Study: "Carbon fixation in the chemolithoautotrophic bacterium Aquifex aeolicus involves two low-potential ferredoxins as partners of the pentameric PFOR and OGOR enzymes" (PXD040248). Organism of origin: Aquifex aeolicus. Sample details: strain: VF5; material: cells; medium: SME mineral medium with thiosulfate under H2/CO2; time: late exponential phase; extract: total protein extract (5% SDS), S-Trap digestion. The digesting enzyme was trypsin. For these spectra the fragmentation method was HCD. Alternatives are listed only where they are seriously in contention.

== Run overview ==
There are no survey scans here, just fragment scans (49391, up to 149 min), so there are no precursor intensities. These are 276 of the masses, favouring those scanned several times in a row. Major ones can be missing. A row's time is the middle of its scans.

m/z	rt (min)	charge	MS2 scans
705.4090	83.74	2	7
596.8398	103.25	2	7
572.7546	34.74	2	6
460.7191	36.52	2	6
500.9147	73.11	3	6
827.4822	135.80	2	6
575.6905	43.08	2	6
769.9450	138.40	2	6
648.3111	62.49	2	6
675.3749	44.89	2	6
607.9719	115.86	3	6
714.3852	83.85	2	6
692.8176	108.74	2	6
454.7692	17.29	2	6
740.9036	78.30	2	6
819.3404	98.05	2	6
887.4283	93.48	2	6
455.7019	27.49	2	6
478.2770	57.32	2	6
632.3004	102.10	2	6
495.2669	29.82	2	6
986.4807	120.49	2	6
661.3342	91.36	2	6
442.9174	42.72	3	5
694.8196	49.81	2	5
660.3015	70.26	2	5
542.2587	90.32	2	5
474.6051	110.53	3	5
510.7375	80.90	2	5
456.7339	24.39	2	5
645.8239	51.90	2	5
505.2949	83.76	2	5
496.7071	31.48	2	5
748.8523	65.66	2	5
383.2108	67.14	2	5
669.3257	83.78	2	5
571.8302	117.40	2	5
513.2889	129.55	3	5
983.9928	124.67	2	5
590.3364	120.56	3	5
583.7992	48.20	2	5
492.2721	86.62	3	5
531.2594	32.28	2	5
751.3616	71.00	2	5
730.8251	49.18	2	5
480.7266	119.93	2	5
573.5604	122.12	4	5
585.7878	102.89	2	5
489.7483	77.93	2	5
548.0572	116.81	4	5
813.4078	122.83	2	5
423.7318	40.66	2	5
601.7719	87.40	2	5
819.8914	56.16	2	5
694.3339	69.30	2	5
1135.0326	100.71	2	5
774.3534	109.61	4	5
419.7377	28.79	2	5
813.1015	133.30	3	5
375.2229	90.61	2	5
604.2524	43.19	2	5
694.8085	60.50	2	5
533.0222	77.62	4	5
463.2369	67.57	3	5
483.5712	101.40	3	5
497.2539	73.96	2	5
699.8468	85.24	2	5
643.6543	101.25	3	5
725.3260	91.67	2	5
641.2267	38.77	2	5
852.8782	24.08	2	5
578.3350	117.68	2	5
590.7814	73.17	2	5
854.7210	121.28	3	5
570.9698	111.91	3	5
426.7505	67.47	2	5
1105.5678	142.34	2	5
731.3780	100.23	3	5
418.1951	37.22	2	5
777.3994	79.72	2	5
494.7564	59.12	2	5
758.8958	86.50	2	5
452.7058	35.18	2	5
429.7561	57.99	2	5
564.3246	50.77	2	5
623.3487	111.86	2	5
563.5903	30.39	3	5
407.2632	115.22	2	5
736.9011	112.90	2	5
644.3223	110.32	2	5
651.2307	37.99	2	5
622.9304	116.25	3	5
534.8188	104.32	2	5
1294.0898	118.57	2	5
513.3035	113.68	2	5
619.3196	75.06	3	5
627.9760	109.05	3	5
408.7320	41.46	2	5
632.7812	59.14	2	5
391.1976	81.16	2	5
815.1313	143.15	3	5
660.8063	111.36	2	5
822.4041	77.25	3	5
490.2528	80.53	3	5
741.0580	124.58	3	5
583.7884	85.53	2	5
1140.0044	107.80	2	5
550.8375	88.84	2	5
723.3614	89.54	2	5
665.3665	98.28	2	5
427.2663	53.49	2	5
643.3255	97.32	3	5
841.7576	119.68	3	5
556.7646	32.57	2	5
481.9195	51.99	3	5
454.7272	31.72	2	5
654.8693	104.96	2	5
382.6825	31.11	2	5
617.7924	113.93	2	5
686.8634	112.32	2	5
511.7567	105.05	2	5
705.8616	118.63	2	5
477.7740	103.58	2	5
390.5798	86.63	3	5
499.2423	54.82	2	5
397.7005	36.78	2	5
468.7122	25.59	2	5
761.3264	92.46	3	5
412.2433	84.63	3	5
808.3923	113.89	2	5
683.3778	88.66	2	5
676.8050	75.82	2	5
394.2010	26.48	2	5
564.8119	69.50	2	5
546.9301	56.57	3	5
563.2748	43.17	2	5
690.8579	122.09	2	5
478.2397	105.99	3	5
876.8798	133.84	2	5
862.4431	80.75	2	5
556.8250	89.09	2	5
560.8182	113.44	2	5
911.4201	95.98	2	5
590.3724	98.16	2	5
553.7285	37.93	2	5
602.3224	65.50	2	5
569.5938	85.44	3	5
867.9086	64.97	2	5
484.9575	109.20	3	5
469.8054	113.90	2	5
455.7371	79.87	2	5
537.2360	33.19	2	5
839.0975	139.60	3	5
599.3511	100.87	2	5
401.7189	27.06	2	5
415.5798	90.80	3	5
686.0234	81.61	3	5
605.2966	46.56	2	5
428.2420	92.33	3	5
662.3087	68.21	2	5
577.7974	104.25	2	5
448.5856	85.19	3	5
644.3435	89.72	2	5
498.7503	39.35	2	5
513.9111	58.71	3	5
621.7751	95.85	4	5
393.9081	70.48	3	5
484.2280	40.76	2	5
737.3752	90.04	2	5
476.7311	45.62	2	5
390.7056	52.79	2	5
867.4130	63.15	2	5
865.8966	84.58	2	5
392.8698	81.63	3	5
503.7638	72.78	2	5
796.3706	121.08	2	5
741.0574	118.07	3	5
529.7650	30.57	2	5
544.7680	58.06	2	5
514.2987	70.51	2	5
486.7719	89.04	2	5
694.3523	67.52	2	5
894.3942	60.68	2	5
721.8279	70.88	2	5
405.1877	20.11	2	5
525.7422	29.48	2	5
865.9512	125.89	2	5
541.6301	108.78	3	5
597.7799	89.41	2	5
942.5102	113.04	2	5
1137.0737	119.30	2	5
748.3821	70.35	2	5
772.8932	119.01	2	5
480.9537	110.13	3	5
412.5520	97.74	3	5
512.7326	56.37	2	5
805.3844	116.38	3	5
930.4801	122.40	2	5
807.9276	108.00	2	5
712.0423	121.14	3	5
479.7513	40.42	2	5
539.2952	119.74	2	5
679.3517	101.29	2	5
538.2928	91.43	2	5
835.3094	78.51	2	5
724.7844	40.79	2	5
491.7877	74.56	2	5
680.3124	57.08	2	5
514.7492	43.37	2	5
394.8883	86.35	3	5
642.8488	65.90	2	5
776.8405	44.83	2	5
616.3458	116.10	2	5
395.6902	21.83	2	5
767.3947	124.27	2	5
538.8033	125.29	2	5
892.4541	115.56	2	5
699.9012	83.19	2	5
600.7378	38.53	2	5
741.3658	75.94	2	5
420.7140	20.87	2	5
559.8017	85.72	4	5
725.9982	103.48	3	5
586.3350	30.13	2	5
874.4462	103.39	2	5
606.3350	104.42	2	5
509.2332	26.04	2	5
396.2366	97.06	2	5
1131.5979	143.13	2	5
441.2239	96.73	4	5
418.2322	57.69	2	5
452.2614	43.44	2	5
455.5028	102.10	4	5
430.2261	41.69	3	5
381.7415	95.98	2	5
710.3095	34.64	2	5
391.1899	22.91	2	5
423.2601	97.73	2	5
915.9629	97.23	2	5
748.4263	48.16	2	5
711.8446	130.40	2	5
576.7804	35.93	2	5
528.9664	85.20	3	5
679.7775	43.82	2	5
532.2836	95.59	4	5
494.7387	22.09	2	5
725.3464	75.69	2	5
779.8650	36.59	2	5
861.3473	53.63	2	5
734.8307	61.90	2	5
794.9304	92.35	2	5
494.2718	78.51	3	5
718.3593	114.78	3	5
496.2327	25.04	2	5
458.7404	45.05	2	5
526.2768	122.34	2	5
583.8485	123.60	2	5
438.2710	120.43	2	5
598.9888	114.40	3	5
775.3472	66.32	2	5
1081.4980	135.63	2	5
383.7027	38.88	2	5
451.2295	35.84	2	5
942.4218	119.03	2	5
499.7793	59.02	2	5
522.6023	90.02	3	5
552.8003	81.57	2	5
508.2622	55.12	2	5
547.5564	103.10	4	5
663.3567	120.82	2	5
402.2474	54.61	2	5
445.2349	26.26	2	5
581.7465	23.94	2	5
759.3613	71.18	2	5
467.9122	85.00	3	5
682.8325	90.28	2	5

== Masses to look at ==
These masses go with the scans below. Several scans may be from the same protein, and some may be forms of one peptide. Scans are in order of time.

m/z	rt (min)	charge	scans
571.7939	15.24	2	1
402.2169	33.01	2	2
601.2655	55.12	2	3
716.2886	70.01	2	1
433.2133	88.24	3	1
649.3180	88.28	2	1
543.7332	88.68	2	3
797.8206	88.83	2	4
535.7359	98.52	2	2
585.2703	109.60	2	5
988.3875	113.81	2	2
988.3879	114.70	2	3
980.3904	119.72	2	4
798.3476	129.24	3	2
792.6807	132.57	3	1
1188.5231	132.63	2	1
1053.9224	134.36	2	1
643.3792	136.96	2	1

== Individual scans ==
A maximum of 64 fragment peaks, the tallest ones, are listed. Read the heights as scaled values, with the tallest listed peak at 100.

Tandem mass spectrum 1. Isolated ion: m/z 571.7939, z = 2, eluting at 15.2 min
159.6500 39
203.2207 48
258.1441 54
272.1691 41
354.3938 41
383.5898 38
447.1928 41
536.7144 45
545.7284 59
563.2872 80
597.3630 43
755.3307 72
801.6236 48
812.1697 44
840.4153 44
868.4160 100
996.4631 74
Ranked matches: no peptide assigned

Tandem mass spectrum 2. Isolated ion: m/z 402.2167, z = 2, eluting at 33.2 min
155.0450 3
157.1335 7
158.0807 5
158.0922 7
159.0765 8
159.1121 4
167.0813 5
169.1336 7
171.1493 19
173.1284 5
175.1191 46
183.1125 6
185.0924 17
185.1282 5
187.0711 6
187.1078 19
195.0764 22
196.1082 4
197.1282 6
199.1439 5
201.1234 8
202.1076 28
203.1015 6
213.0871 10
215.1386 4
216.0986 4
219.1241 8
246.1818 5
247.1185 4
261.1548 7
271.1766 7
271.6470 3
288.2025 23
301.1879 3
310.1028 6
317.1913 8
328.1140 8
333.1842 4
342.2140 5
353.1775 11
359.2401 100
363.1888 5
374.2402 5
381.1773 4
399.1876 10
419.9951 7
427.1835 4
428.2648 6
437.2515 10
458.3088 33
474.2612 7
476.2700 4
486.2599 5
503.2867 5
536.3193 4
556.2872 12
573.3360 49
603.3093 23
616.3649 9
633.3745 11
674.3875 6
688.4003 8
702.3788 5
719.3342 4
Ranked matches:
1. EISDIAR, 0.45
2. ETGIDLR, 0.20
3. EISDAIR, 0.05
4. anything else, 0.30
Labelled peaks (best match):
y1 175.1191
y3 359.2401
y4 474.2612
y6 674.3875
y1-NH3 158.0922
y3-NH3 342.2140
b4-H2O 427.1835
a2 215.1386

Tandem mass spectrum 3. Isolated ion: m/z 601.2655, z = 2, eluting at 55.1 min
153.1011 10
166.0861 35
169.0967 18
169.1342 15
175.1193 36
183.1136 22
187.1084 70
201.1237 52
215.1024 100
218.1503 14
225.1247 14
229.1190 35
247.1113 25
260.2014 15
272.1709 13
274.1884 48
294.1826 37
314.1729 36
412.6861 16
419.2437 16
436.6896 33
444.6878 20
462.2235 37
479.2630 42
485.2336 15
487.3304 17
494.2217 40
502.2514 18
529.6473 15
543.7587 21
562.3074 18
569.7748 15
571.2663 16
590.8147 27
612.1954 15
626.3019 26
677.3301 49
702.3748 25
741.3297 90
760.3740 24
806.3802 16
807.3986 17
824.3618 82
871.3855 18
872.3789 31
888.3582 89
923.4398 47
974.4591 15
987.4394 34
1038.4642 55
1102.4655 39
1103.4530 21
Ranked matches:
1. VDVM[Oxidation]DM[Oxidation]GQFK, 0.99
Labelled peaks:
y2 294.1826
y4 479.2630
y5 626.3019
y6 741.3297
y7 888.3582
y7++ 444.6878
y8 987.4394
y8++ 494.2217
y9 1102.4655
b2 215.1024
b3 314.1729
y6-CH4SO 677.3301
y7-CH4SO 824.3618
y7-CH4SO++ 412.6861
y8-CH4SO 923.4398
y8-CH4SO++ 462.2235
y9-CH4SO 1038.4642
a2 187.1084

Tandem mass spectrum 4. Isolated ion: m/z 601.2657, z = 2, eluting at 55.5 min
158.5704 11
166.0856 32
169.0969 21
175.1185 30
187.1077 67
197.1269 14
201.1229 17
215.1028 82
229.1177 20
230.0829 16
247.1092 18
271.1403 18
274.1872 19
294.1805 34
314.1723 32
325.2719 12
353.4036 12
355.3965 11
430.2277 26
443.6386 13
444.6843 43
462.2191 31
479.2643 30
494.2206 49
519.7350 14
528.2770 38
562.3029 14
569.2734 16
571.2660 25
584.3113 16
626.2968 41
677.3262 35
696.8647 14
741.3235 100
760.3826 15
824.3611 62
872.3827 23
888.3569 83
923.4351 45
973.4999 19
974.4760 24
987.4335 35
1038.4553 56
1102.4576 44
Same precursor as scan 3 and at about the same time. Recurring here: scan 3's y4, y5, y6, y7, y7++, y8, y8++ and y9.
Ranked matches:
1. VDVM[Oxidation]DM[Oxidation]GQFK, 0.99
Labelled peaks:
y2 294.1805
y4 479.2643
y5 626.2968
y6 741.3235
y7 888.3569
y7++ 444.6843
y8 987.4335
y8++ 494.2206
y9 1102.4576
b2 215.1028
b3 314.1723
y5-CH4SO 562.3029
y6-CH4SO 677.3262
y7-CH4SO 824.3611
y8-CH4SO 923.4351
y8-CH4SO++ 462.2191
y9-CH4SO 1038.4553
a2 187.1077

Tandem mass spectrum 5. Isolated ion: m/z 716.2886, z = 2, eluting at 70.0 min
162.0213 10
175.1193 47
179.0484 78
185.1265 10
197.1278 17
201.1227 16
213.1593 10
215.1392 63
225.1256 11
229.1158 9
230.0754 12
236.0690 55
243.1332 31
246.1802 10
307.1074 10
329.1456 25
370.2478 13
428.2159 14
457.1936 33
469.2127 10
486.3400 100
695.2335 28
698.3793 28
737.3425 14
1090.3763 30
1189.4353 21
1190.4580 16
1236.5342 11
Ranked matches:
1. ELVEEHPMC[Carbamidomethyl]AGC[Carbamidomethyl], 0.99
Labelled peaks:
y1 179.0484
y2 236.0690
y3 307.1074
y6 695.2335
y9 1090.3763
y10 1189.4353
b2 243.1332
b6 737.3425
b2-H2O 225.1256
a2 215.1392
VE-CO internal 201.1227
LV internal 213.1593
VE internal 229.1158

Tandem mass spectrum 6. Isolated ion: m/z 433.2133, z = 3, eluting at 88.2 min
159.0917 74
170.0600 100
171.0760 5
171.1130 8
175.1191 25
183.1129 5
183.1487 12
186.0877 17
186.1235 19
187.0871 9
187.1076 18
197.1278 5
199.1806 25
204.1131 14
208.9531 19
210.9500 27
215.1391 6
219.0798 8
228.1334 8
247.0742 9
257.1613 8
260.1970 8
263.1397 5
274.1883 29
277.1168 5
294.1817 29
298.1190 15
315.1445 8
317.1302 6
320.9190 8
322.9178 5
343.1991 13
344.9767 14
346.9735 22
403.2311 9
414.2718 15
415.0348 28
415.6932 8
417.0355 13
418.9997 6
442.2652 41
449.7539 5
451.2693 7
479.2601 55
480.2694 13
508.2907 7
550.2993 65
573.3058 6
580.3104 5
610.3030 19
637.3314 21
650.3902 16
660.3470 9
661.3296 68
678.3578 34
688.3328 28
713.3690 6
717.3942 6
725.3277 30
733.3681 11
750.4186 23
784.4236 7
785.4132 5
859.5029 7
Ranked matches:
1. KVDVMDMGQFK, 0.99
Labelled peaks:
y2 294.1817
y4 479.2601
y5 610.3030
y6 725.3277
b3 343.1991
b4 442.2652
b5 573.3058
b6 688.3328
a4 414.2718

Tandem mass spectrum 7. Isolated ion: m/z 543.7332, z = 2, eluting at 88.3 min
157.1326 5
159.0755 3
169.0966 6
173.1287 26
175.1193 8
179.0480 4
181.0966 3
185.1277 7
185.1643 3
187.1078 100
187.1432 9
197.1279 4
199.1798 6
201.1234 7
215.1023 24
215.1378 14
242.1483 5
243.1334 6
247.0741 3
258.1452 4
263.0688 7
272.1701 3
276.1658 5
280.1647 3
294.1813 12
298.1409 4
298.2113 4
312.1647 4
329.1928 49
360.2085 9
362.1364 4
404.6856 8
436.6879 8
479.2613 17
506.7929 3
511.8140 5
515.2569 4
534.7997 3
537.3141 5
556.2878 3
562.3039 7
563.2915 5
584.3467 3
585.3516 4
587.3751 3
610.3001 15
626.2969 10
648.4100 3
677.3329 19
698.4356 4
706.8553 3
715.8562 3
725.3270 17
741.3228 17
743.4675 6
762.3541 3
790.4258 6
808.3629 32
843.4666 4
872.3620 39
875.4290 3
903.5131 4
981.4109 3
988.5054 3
Relative to scan 3, the neutral mass is about 115.06 Da lighter. Recurring here: that scan's y2 and y4. Shifted by that mass, divided by the ion's charge: that scan's y8 to 872.3620 (y7 here), y8++ to 436.6879 (y7++ here).
Ranked matches:
1. DVM[Oxidation]DMGQFK, 0.90
2. DVMDM[Oxidation]GQFK, 0.05
The fragments leave the site open.
Labelled peaks (best match):
y2 294.1813
y4 479.2613
y5 610.3001
y6 725.3270
y7 872.3620
y7++ 436.6879
b2 215.1023
b3 362.1364
y7-CH4SO 808.3629
y7-CH4SO++ 404.6856
b3-CH4SO 298.1409
a2 187.1078

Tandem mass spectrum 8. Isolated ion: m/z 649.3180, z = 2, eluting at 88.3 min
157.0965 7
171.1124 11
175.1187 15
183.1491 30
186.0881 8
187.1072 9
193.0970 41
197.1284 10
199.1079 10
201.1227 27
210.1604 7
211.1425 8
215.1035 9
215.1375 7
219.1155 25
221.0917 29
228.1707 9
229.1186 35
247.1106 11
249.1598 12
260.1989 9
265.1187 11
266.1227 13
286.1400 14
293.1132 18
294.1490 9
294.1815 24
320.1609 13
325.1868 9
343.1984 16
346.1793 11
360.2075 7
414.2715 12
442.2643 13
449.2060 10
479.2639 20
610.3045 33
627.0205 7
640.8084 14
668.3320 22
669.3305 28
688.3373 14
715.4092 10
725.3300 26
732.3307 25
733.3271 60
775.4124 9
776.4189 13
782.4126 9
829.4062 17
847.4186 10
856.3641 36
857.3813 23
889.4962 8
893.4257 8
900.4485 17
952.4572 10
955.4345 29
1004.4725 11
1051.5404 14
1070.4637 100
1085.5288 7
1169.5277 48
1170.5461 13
The same neutral mass as scan 6, at another charge and at about the same time. Shared peaks include scan 6's b3, b4, b6, y2, y4, y5 and y6.
Ranked matches:
1. KVDVMDMGQFK, 0.99
Labelled peaks:
y2 294.1815
y4 479.2639
y5 610.3045
y6 725.3300
y7 856.3641
y8 955.4345
y9 1070.4637
y10 1169.5277
b2 228.1707
b3 343.1984
b4 442.2643
b6 688.3373
b9 1004.4725
b2-H2O 210.1604
b2-NH3 211.1425
b3-H2O 325.1868
a4 414.2715
prec-NH3++ 640.8084

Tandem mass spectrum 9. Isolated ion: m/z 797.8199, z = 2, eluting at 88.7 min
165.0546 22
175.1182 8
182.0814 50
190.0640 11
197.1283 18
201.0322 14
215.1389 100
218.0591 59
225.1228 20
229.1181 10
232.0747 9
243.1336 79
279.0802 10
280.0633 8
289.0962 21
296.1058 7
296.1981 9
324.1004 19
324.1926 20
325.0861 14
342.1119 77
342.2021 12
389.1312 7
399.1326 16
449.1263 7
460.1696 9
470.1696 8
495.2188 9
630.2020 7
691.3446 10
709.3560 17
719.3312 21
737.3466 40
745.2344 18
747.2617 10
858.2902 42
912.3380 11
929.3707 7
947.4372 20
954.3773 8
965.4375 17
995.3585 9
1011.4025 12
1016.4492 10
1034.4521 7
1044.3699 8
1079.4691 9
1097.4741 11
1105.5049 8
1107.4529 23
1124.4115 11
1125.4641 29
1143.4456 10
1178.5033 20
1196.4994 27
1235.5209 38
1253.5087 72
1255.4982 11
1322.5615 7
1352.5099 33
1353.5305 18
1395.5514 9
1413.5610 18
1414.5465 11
Compared with scan 5, this peptide measures about 163.06 Da heavier. Shared peaks include that scan's b2 and b6. Moved by the same mass: scan 5's y1 to 342.1119 (y2 here), y2 to 399.1326 (y3 here), y3 to 470.1696 (y4 here), y6 to 858.2902 (y7 here), y10 to 1352.5099 (y11 here).
Ranked matches:
1. ELVEEHPMC[Carbamidomethyl]AGC[Carbamidomethyl]Y, 0.99
Labelled peaks:
y1 182.0814
y2 342.1119
y3 399.1326
y4 470.1696
y5 630.2020
y7 858.2902
y8 995.3585
y11 1352.5099
b2 243.1336
b3 342.2021
b6 737.3466
b8 965.4375
b9 1125.4641
b10 1196.4994
b12 1413.5610
y2-H2O 324.1004
b2-H2O 225.1228
b3-H2O 324.1926
b6-H2O 719.3312
b8-H2O 947.4372
b9-H2O 1107.4529
b10-H2O 1178.5033
b11-H2O 1235.5209
b12-H2O 1395.5514
a2 215.1389
a6 709.3560
a9 1097.4741
GC[Carbamidomethyl]-CO internal 190.0640
GC[Carbamidomethyl] internal 218.0591
VE internal 229.1181
C[Carbamidomethyl]A internal 232.0747
C[Carbamidomethyl]AG internal 289.0962
PMC[Carbamidomethyl] internal 389.1312
C[Carbamidomethyl]AGC[Carbamidomethyl] internal 449.1263
PMC[Carbamidomethyl]A internal 460.1696
VEEH internal 495.2188

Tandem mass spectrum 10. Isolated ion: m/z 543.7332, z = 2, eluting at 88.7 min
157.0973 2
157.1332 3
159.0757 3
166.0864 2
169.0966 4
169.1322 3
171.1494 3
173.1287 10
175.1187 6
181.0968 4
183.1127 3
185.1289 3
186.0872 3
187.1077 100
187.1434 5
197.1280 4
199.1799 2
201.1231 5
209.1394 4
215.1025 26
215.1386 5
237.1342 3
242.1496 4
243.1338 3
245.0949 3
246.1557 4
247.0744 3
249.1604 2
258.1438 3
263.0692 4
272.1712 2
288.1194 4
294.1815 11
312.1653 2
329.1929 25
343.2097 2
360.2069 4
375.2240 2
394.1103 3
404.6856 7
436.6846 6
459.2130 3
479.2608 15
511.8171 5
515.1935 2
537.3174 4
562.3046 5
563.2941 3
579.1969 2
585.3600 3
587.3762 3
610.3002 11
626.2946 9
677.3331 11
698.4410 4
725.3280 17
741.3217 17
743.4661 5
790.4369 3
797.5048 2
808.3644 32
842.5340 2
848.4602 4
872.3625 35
Same precursor as scan 7 and at about the same time. A modification may sit on another residue here, which would move the fragments between the two sites. Recurring here: scan 7's b2, y2, y4, y7 and y7++.
Ranked matches:
1. DVMDM[Oxidation]GQFK, 0.60
2. DVM[Oxidation]DMGQFK, 0.40
The fragments leave the site open.
Labelled peaks (best match):
y2 294.1815
y4 479.2608
y5 626.2946
y6 741.3217
y7 872.3625
y7++ 436.6846
b2 215.1025
y7-CH4SO 808.3644
y7-CH4SO++ 404.6856
a2 187.1077
GQ internal 186.0872
MD internal 247.0744
DM[Oxidation] internal 263.0692
MDM[Oxidation] internal 394.1103

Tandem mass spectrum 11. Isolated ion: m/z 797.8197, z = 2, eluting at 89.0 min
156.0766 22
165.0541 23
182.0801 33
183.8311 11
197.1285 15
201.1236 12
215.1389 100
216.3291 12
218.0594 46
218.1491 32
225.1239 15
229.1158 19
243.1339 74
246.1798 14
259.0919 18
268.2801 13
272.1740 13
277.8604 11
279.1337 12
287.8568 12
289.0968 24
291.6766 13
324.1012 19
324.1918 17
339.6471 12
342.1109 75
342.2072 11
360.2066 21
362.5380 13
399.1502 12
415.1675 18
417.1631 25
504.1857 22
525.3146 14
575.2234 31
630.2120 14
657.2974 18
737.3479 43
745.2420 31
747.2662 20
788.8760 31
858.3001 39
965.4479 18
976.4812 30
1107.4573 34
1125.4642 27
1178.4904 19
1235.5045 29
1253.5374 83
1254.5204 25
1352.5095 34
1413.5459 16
Same precursor as scan 9 and at about the same time. Shared peaks include scan 9's b8, b9, b12, y1, y2, y5, y7 and y11.
Ranked matches:
1. ELVEEHPMC[Carbamidomethyl]AGC[Carbamidomethyl]Y, 0.99
Labelled peaks:
y1 182.0801
y2 342.1109
y5 630.2120
y7 858.3001
y11 1352.5095
b2 243.1339
b3 342.2072
b6 737.3479
b8 965.4479
b9 1125.4642
b11 1253.5374
b12 1413.5459
y2-H2O 324.1012
b2-H2O 225.1239
b3-H2O 324.1918
b9-H2O 1107.4573
b10-H2O 1178.4904
b11-H2O 1235.5045
a2 215.1389
GC[Carbamidomethyl] internal 218.0594
EE internal 259.0919
C[Carbamidomethyl]AG internal 289.0968

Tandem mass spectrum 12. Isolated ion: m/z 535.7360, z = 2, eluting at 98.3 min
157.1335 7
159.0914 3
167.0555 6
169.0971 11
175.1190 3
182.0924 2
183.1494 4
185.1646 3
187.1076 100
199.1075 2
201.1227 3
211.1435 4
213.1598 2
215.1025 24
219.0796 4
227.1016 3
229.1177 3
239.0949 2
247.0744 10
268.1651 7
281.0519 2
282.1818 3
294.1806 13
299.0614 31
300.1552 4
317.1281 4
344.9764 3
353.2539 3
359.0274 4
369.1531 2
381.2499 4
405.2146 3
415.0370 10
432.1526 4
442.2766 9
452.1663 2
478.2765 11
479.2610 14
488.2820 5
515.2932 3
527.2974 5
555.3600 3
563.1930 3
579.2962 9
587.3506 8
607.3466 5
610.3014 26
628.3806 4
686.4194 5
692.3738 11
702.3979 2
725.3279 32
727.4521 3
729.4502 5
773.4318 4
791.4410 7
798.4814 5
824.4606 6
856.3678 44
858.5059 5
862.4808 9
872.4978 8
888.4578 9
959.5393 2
Compared with scan 7, the neutral mass is about 15.99 Da lighter. Shared peaks include that scan's b2, y2, y4, y5 and y6. Shifted by that mass: scan 7's y7 to 856.3678.
Ranked matches:
1. DVMDMGQFK, 0.99
Labelled peaks:
y2 294.1806
y4 479.2610
y5 610.3014
y6 725.3279
y7 856.3678
b2 215.1025
y3-NH3 405.2146
a2 187.1076
MD-CO internal 219.0796
MD internal 247.0744
MGQ internal 317.1281
DMGQ internal 432.1526

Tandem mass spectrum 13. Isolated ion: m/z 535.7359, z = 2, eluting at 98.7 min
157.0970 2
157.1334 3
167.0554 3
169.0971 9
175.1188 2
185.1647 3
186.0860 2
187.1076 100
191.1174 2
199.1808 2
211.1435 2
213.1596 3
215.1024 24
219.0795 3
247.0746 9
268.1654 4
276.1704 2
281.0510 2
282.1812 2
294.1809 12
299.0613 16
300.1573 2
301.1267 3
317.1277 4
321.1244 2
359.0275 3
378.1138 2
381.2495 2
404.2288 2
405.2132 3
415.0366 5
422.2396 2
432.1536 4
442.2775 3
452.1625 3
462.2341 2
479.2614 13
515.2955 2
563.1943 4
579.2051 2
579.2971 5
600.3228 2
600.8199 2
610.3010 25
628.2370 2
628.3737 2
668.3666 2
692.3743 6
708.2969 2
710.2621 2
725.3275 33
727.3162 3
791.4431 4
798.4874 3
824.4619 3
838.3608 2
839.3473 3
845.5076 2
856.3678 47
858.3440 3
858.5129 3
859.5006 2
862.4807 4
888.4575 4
Same precursor as scan 12 and at about the same time. Shared peaks include scan 12's b2, y2, y4, y5, y6 and y7.
Ranked matches:
1. DVMDMGQFK, 0.99
Labelled peaks:
y2 294.1809
y3 422.2396
y4 479.2614
y5 610.3010
y6 725.3275
y7 856.3678
b2 215.1024
y2-H2O 276.1704
y3-H2O 404.2288
y3-NH3 405.2132
y4-NH3 462.2341
y6-NH3 708.2969
y7-H2O 838.3608
y7-NH3 839.3473
a2 187.1076
GQ internal 186.0860
MD-CO internal 219.0795
MD internal 247.0746
MGQ internal 317.1277
MDM internal 378.1138
DMGQ internal 432.1536

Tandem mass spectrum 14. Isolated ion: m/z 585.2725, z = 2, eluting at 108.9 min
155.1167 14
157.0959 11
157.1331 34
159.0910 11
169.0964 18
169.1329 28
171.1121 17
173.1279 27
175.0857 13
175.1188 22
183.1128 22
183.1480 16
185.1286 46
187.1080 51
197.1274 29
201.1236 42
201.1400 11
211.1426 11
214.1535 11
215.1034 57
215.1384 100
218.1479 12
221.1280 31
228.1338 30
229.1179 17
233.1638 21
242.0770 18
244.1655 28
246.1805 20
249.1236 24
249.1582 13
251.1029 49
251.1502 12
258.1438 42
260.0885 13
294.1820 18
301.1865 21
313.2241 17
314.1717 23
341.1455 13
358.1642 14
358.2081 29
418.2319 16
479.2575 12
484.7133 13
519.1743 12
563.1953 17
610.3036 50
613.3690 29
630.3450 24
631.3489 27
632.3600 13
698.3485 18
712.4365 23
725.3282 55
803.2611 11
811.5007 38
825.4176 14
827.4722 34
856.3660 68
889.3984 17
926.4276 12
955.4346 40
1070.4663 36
Compared with scan 3, this peptide measures about 31.99 Da lighter. Recurring here: that scan's b2, b3, y2 and y4. Moved by the same mass: that scan's y7 to 856.3660, y8 to 955.4346, y9 to 1070.4663.
Ranked matches:
1. VDVMDMGQFK, 0.99
Labelled peaks:
y2 294.1820
y4 479.2575
y5 610.3036
y6 725.3282
y7 856.3660
y8 955.4346
y9 1070.4663
b2 215.1034
b3 314.1717
a2 187.1080

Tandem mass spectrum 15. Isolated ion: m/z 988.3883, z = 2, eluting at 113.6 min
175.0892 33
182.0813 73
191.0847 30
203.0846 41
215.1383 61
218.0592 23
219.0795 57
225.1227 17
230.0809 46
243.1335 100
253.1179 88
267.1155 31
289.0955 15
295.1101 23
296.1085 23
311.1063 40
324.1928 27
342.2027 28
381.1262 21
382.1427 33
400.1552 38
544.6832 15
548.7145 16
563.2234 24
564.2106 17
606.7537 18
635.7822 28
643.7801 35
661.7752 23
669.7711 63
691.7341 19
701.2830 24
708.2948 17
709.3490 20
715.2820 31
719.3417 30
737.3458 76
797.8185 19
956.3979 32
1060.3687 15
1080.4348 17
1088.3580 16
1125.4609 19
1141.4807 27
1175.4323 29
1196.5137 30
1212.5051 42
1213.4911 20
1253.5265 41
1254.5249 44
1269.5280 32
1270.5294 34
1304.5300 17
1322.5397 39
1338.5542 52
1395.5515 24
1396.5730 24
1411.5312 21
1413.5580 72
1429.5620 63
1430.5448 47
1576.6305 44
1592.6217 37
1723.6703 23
Compared with scan 9, the neutral mass is about 381.14 Da heavier. Shared peaks include scan 9's b2, b3, b6, b9, b10, b12 and y1.
Ranked matches:
1. ELVEEHPMC[Carbamidomethyl]AGC[Carbamidomethyl]YM[Oxidation]AY, 0.85
2. ELVEEHPM[Oxidation]C[Carbamidomethyl]AGC[Carbamidomethyl]YMAY, 0.15
The fragments leave the site open.
Labelled peaks (best match):
y1 182.0813
y2 253.1179
y3 400.1552
y4 563.2234
b2 243.1335
b3 342.2027
b6 737.3458
b9 1125.4609
b10 1196.5137
b11 1253.5265
b12 1413.5580
b13 1576.6305
b14 1723.6703
y3-H2O 382.1427
y10-CH4SO 1175.4323
b2-H2O 225.1227
b3-H2O 324.1928
b6-H2O 719.3417
b12-H2O 1395.5515
a2 215.1383
a6 709.3490
C[Carbamidomethyl]AG internal 289.0955
GC[Carbamidomethyl]Y internal 381.1262
b11 iso1 1254.5249

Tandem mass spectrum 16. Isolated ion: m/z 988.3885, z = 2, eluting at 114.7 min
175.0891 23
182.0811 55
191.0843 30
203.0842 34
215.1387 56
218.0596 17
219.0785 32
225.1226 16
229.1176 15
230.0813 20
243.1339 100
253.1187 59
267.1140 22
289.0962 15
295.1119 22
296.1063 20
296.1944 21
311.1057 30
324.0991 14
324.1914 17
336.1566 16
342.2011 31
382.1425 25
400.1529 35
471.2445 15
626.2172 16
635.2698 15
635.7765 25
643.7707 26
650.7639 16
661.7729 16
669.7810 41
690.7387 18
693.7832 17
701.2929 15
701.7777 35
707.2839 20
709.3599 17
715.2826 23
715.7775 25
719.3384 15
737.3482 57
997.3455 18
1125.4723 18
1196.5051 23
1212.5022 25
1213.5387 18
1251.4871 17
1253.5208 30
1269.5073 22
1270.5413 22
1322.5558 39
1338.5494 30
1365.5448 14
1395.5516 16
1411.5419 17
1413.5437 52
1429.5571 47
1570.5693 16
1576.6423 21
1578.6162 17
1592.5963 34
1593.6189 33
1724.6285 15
Same precursor as scan 15. The peaks in common include scan 15's b6, b9, b10, b11, b12, y1, y2 and y3.
Ranked matches:
1. ELVEEHPMC[Carbamidomethyl]AGC[Carbamidomethyl]YM[Oxidation]AY, 0.95
Labelled peaks:
y1 182.0811
y2 253.1187
y3 400.1529
b2 243.1339
b3 342.2011
b4 471.2445
b6 737.3482
b9 1125.4723
b10 1196.5051
b11 1253.5208
b12 1413.5437
b12++ 707.2839
y3-CH4SO 336.1566
y3-H2O 382.1425
y13-CH4SO 1570.5693
b2-H2O 225.1226
b3-H2O 324.1914
b6-H2O 719.3384
b12-H2O 1395.5516
a2 215.1387
C[Carbamidomethyl]AG internal 289.0962

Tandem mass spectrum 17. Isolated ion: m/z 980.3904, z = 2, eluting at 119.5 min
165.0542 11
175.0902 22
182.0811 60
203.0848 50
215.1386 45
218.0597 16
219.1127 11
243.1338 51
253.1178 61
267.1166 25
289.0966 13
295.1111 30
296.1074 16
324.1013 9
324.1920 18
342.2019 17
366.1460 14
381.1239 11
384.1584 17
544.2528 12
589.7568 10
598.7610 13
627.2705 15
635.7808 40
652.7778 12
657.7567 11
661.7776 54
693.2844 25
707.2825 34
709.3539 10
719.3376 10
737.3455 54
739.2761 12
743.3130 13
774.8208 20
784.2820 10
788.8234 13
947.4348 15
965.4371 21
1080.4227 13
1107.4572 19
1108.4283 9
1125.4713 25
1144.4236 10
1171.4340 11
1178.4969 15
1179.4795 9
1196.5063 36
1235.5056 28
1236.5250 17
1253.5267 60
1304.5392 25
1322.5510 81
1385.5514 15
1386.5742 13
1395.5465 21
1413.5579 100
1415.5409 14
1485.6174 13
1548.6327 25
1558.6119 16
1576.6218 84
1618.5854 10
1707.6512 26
Compared with scan 15, the neutral mass is about 16.00 Da lighter. Shared peaks include that scan's b6, b9, b10, b11, b12, b13, y1 and y2. Shifted by that mass: scan 15's b14 to 1707.6512, y3 to 384.1584.
Ranked matches:
1. ELVEEHPMC[Carbamidomethyl]AGC[Carbamidomethyl]YMAY, 0.99
Labelled peaks:
y1 182.0811
y2 253.1178
y3 384.1584
y13 1618.5854
b2 243.1338
b3 342.2019
b6 737.3455
b8 965.4371
b9 1125.4713
b10 1196.5063
b10++ 598.7610
b11 1253.5267
b11++ 627.2705
b12 1413.5579
b12++ 707.2825
b13 1576.6218
b14 1707.6512
y3-H2O 366.1460
b3-H2O 324.1920
b6-H2O 719.3376
b8-H2O 947.4348
b9-H2O 1107.4572
b10-H2O 1178.4969
b10-H2O++ 589.7568
b12-H2O 1395.5465
b13-H2O 1558.6119
a2 215.1386
a6 709.3539
a13 1548.6327
MA-CO internal 175.0902
MA internal 203.0848
GC[Carbamidomethyl] internal 218.0597
YM-CO internal 267.1166
C[Carbamidomethyl]AG internal 289.0966
YM internal 295.1111
C[Carbamidomethyl]Y-CO internal 296.1074
C[Carbamidomethyl]Y internal 324.1013
GC[Carbamidomethyl]Y internal 381.1239

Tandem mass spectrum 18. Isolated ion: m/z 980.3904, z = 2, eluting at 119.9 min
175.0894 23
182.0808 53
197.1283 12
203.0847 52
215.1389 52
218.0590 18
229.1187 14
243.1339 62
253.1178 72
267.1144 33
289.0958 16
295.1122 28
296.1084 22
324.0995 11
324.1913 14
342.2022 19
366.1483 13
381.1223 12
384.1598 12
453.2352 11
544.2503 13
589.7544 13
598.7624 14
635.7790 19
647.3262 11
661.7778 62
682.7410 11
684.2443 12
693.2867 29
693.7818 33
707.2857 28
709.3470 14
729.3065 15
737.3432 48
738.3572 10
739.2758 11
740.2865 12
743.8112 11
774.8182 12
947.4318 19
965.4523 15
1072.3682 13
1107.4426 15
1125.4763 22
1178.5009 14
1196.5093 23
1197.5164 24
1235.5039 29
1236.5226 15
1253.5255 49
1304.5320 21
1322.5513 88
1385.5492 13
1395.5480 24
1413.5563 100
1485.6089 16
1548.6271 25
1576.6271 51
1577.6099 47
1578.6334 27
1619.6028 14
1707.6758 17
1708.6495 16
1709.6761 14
The same precursor as scan 17 and at about the same time. Recurring here: scan 17's b11, b12, b12++, b13, b14, y1, y2 and y3.
Ranked matches:
1. ELVEEHPMC[Carbamidomethyl]AGC[Carbamidomethyl]YMAY, 0.99
Labelled peaks:
y1 182.0808
y2 253.1178
y3 384.1598
b2 243.1339
b3 342.2022
b6 737.3432
b8 965.4523
b9 1125.4763
b10 1196.5093
b10++ 598.7624
b11 1253.5255
b12 1413.5563
b12++ 707.2857
b13 1576.6271
b14 1707.6758
y3-H2O 366.1483
b3-H2O 324.1913
b4-H2O 453.2352
b8-H2O 947.4318
b9-H2O 1107.4426
b10-H2O 1178.5009
b10-H2O++ 589.7544
b11-H2O 1235.5039
b12-H2O 1395.5480
a2 215.1389
a13 1548.6271
MA-CO internal 175.0894
MA internal 203.0847
GC[Carbamidomethyl] internal 218.0590
VE internal 229.1187
YM-CO internal 267.1144
C[Carbamidomethyl]AG internal 289.0958
YM internal 295.1122
C[Carbamidomethyl]Y-CO internal 296.1084
C[Carbamidomethyl]Y internal 324.0995
GC[Carbamidomethyl]Y internal 381.1223
b10 iso1 1197.5164

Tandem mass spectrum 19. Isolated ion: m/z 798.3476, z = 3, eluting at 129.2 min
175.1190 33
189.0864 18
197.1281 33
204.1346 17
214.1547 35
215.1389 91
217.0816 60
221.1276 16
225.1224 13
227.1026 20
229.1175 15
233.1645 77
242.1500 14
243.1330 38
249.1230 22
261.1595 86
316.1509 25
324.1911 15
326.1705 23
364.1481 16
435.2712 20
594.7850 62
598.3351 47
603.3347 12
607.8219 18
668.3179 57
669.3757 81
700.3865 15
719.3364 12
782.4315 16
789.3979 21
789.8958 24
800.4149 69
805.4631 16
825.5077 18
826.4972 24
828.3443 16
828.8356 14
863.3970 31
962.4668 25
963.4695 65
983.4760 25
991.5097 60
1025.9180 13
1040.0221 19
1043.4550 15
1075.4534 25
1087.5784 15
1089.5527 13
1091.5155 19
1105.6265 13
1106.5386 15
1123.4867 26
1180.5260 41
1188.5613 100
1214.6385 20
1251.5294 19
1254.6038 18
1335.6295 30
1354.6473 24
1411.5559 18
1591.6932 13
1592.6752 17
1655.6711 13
Ranked matches:
1. ELVEEHPM[Oxidation]C[Carbamidomethyl]AGC[Carbamidomethyl]YMAYFIR selected as M+1, 0.99
Labelled peaks:
y1 175.1190
y3 435.2712
y4 598.3351
y5 669.3757
y6 800.4149
y7 963.4695
y9 1180.5260
y13 1655.6711
y13++ 828.3443
y16++ 1025.9180
y17++ 1075.4534
b2 243.1330
y13-CH4SO 1591.6932
y17-CH4SO++ 1043.4550
b2-H2O 225.1224
b3-H2O 324.1911
b6-H2O 719.3364
b12-H2O 1411.5559
a2 215.1389

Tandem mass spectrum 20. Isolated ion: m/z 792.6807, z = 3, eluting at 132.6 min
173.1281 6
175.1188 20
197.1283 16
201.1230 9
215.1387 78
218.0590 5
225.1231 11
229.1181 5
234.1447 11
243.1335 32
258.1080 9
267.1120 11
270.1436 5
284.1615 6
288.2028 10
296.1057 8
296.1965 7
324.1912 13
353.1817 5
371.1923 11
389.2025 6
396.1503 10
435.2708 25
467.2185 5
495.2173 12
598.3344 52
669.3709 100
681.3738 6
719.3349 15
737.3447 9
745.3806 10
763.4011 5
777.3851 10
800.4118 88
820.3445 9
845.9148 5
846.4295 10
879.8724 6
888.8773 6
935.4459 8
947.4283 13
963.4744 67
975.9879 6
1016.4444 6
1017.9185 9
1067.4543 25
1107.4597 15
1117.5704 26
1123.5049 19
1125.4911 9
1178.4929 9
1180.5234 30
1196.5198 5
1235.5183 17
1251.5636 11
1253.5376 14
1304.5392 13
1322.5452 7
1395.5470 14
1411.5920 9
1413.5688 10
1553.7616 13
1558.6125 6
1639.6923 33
Against scan 17, this peptide measures about 416.25 Da heavier. Recurring here: that scan's b2, b6, b11 and b12. Shifted by that mass: scan 17's y1 to 598.3344 (y4 here), y2 to 669.3709 (y5 here), y3 to 800.4118 (y6 here).
Ranked matches:
1. ELVEEHPMC[Carbamidomethyl]AGC[Carbamidomethyl]YMAYFIR, 0.99
Labelled peaks:
y1 175.1188
y2 288.2028
y3 435.2708
y4 598.3344
y5 669.3709
y6 800.4118
y7 963.4744
y8 1123.5049
y9 1180.5234
y10 1251.5636
y11 1411.5920
y13 1639.6923
y13++ 820.3445
y14++ 888.8773
y16++ 1017.9185
y17++ 1067.4543
b2 243.1335
b6 737.3447
b11 1253.5376
b12 1413.5688
b2-H2O 225.1231
b3-H2O 324.1912
b6-H2O 719.3349
b8-H2O 947.4283
b9-H2O 1107.4597
b10-H2O 1178.4929
b11-H2O 1235.5183
b12-H2O 1395.5470
b13-H2O 1558.6125
a2 215.1387
GC[Carbamidomethyl] internal 218.0590
VE internal 229.1181
EEH internal 396.1503
VEEH internal 495.2173
Looks chimeric with: ISSTLSSTGTPSVFLHPAEALHGDMGLLDSK/4 at m/z 792.90, with b2 201.1230, y2 234.1447, b4 389.2025, y7 763.4011, y9 935.4459, y15 1553.7616

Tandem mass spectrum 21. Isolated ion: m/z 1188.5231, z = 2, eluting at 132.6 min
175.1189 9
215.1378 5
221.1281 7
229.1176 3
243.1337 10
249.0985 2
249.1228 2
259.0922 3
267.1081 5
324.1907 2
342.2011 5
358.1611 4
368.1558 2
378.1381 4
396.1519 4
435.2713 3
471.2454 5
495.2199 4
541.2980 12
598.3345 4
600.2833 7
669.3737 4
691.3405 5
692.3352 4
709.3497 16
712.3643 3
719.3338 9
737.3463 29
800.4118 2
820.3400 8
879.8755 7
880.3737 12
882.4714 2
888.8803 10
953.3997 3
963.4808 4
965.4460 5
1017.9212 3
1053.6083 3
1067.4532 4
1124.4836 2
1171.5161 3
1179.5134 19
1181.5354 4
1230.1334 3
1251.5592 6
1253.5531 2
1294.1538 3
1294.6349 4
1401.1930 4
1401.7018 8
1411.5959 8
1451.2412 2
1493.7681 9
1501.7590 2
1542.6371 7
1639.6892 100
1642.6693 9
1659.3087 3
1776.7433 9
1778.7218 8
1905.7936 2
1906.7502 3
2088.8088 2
Same neutral mass as scan 20, at another charge and at about the same time. Recurring here: scan 20's y7, y10, y11, y13, y13++, y14++, y16++ and y17++.
Ranked matches:
1. ELVEEHPMC[Carbamidomethyl]AGC[Carbamidomethyl]YMAYFIR, 0.99
Labelled peaks:
y1 175.1189
y3 435.2713
y4 598.3345
y5 669.3737
y6 800.4118
y7 963.4808
y10 1251.5592
y11 1411.5959
y12 1542.6371
y13 1639.6892
y13++ 820.3400
y14 1776.7433
y14++ 888.8803
y15 1905.7936
y15++ 953.3997
y16++ 1017.9212
y17++ 1067.4532
b2 243.1337
b3 342.2011
b4 471.2454
b5 600.2833
b6 737.3463
b8 965.4460
b3-H2O 324.1907
b6-H2O 719.3338
a2 215.1378
a6 709.3497
prec-H2O++ 1179.5134
VE internal 229.1176
EH-H2O internal 249.0985
EE internal 259.0922
EH internal 267.1081
VEE internal 358.1611
EEH-H2O internal 378.1381
EEH internal 396.1519
VEEH internal 495.2199

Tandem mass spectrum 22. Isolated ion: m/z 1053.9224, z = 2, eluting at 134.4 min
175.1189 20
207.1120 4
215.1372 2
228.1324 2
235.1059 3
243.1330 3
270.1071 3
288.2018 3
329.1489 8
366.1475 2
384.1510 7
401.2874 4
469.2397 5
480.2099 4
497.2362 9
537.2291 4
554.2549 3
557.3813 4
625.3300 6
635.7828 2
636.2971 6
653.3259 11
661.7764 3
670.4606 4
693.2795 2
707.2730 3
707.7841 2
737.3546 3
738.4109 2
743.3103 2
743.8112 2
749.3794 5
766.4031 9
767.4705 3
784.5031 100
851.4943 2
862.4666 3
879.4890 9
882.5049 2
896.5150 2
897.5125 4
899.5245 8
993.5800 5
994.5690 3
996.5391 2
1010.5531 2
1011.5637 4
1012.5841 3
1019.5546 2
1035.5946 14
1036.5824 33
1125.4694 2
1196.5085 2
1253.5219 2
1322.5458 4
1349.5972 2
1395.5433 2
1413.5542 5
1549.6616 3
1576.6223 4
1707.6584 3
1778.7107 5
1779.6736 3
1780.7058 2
Against scan 17, the neutral mass is about 147.06 Da heavier. The peaks in common include that scan's b6, b9, b10, b11, b12, b12++, b13 and b14. Shifted by that mass: scan 17's y1 to 329.1489 (y2 here).
Ranked matches:
1. ELVEEHPMC[Carbamidomethyl]AGC[Carbamidomethyl]YMAYF, 0.90
Labelled peaks:
y2 329.1489
b2 243.1330
b6 737.3546
b9 1125.4694
b10 1196.5085
b11 1253.5219
b12 1413.5542
b12++ 707.2730
b13 1576.6223
b14 1707.6584
b15 1778.7107
b12-H2O 1395.5433
a2 215.1372

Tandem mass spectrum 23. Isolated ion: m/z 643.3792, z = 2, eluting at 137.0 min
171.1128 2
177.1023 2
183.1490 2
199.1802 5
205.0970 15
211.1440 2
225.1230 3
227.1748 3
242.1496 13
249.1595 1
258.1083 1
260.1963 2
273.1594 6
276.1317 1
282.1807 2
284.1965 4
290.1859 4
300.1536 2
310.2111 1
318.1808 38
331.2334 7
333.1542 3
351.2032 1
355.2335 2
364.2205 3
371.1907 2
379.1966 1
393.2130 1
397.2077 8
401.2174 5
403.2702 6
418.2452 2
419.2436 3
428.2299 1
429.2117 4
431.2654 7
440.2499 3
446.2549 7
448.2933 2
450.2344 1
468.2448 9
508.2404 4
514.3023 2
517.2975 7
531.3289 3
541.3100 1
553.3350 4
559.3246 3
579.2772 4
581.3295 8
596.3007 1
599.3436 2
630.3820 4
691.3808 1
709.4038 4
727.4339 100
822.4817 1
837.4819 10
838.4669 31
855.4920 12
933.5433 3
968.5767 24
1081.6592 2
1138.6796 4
Ranked matches:
1. FGILQPLADALK, 0.99
Labelled peaks:
y2 260.1963
y3 331.2334
y5 517.2975
y6 630.3820
y7 727.4339
y7++ 364.2205
y8 855.4920
y9 968.5767
y10 1081.6592
y11 1138.6796
b2 205.0970
b3 318.1808
b4 431.2654
b5 559.3246
y8-H2O 837.4819
y8-NH3 838.4669
y8-H2O++ 419.2436
b5-H2O 541.3100
b8-H2O 822.4817
a2 177.1023
a3 290.1859
a4 403.2702
a5 531.3289
GI internal 171.1128
PL-CO internal 183.1490
IL-CO internal 199.1802
PL internal 211.1440
IL internal 227.1748
LQ internal 242.1496
ADA internal 258.1083
PLA internal 282.1807
GIL internal 284.1965
LAD internal 300.1536
ILQ internal 355.2335
LADA internal 371.1907
PLAD internal 397.2077
PLADA internal 468.2448
PLADAL internal 581.3295

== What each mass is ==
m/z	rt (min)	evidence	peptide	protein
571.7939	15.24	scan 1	unknown	-
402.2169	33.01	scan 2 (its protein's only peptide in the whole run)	EISDIAR (only a guess)	aq_aa05, if the peptide is right (rests on one peptide)
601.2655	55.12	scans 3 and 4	VDVM[Oxidation]DM[Oxidation]GQFK	forB2
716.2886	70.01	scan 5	ELVEEHPMC[Carbamidomethyl]AGC[Carbamidomethyl]	forB2
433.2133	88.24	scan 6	KVDVMDMGQFK	forB2
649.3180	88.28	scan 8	KVDVMDMGQFK	forB2
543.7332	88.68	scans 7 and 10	DVM[Oxidation]DMGQFK (site uncertain)	forB2
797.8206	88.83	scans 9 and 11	ELVEEHPMC[Carbamidomethyl]AGC[Carbamidomethyl]Y	forB2
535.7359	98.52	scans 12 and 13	DVMDMGQFK	forB2
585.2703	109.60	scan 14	VDVMDMGQFK	forB2
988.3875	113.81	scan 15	ELVEEHPMC[Carbamidomethyl]AGC[Carbamidomethyl]YM[Oxidation]AY (site uncertain)	forB2
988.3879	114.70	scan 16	ELVEEHPMC[Carbamidomethyl]AGC[Carbamidomethyl]YM[Oxidation]AY	forB2
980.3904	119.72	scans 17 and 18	ELVEEHPMC[Carbamidomethyl]AGC[Carbamidomethyl]YMAY	forB2
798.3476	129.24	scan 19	ELVEEHPM[Oxidation]C[Carbamidomethyl]AGC[Carbamidomethyl]YMAYFIR selected as M+1	forB2
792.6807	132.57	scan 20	ELVEEHPMC[Carbamidomethyl]AGC[Carbamidomethyl]YMAYFIR	forB2
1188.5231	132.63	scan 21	ELVEEHPMC[Carbamidomethyl]AGC[Carbamidomethyl]YMAYFIR	forB2
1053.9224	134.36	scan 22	ELVEEHPMC[Carbamidomethyl]AGC[Carbamidomethyl]YMAYF	forB2
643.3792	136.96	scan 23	FGILQPLADALK	nuoH

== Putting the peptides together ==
- Scans 3, 4, 5, 6, 7, 8, 9, 10, 11, 12, 13, 14, 15, 16, 17, 18, 19, 20, 21 and 22: 8 peptides of Ferredoxin oxidoreductase beta subunit (forB2, O67230). These scans cover residues 32-61 of its 289 residues.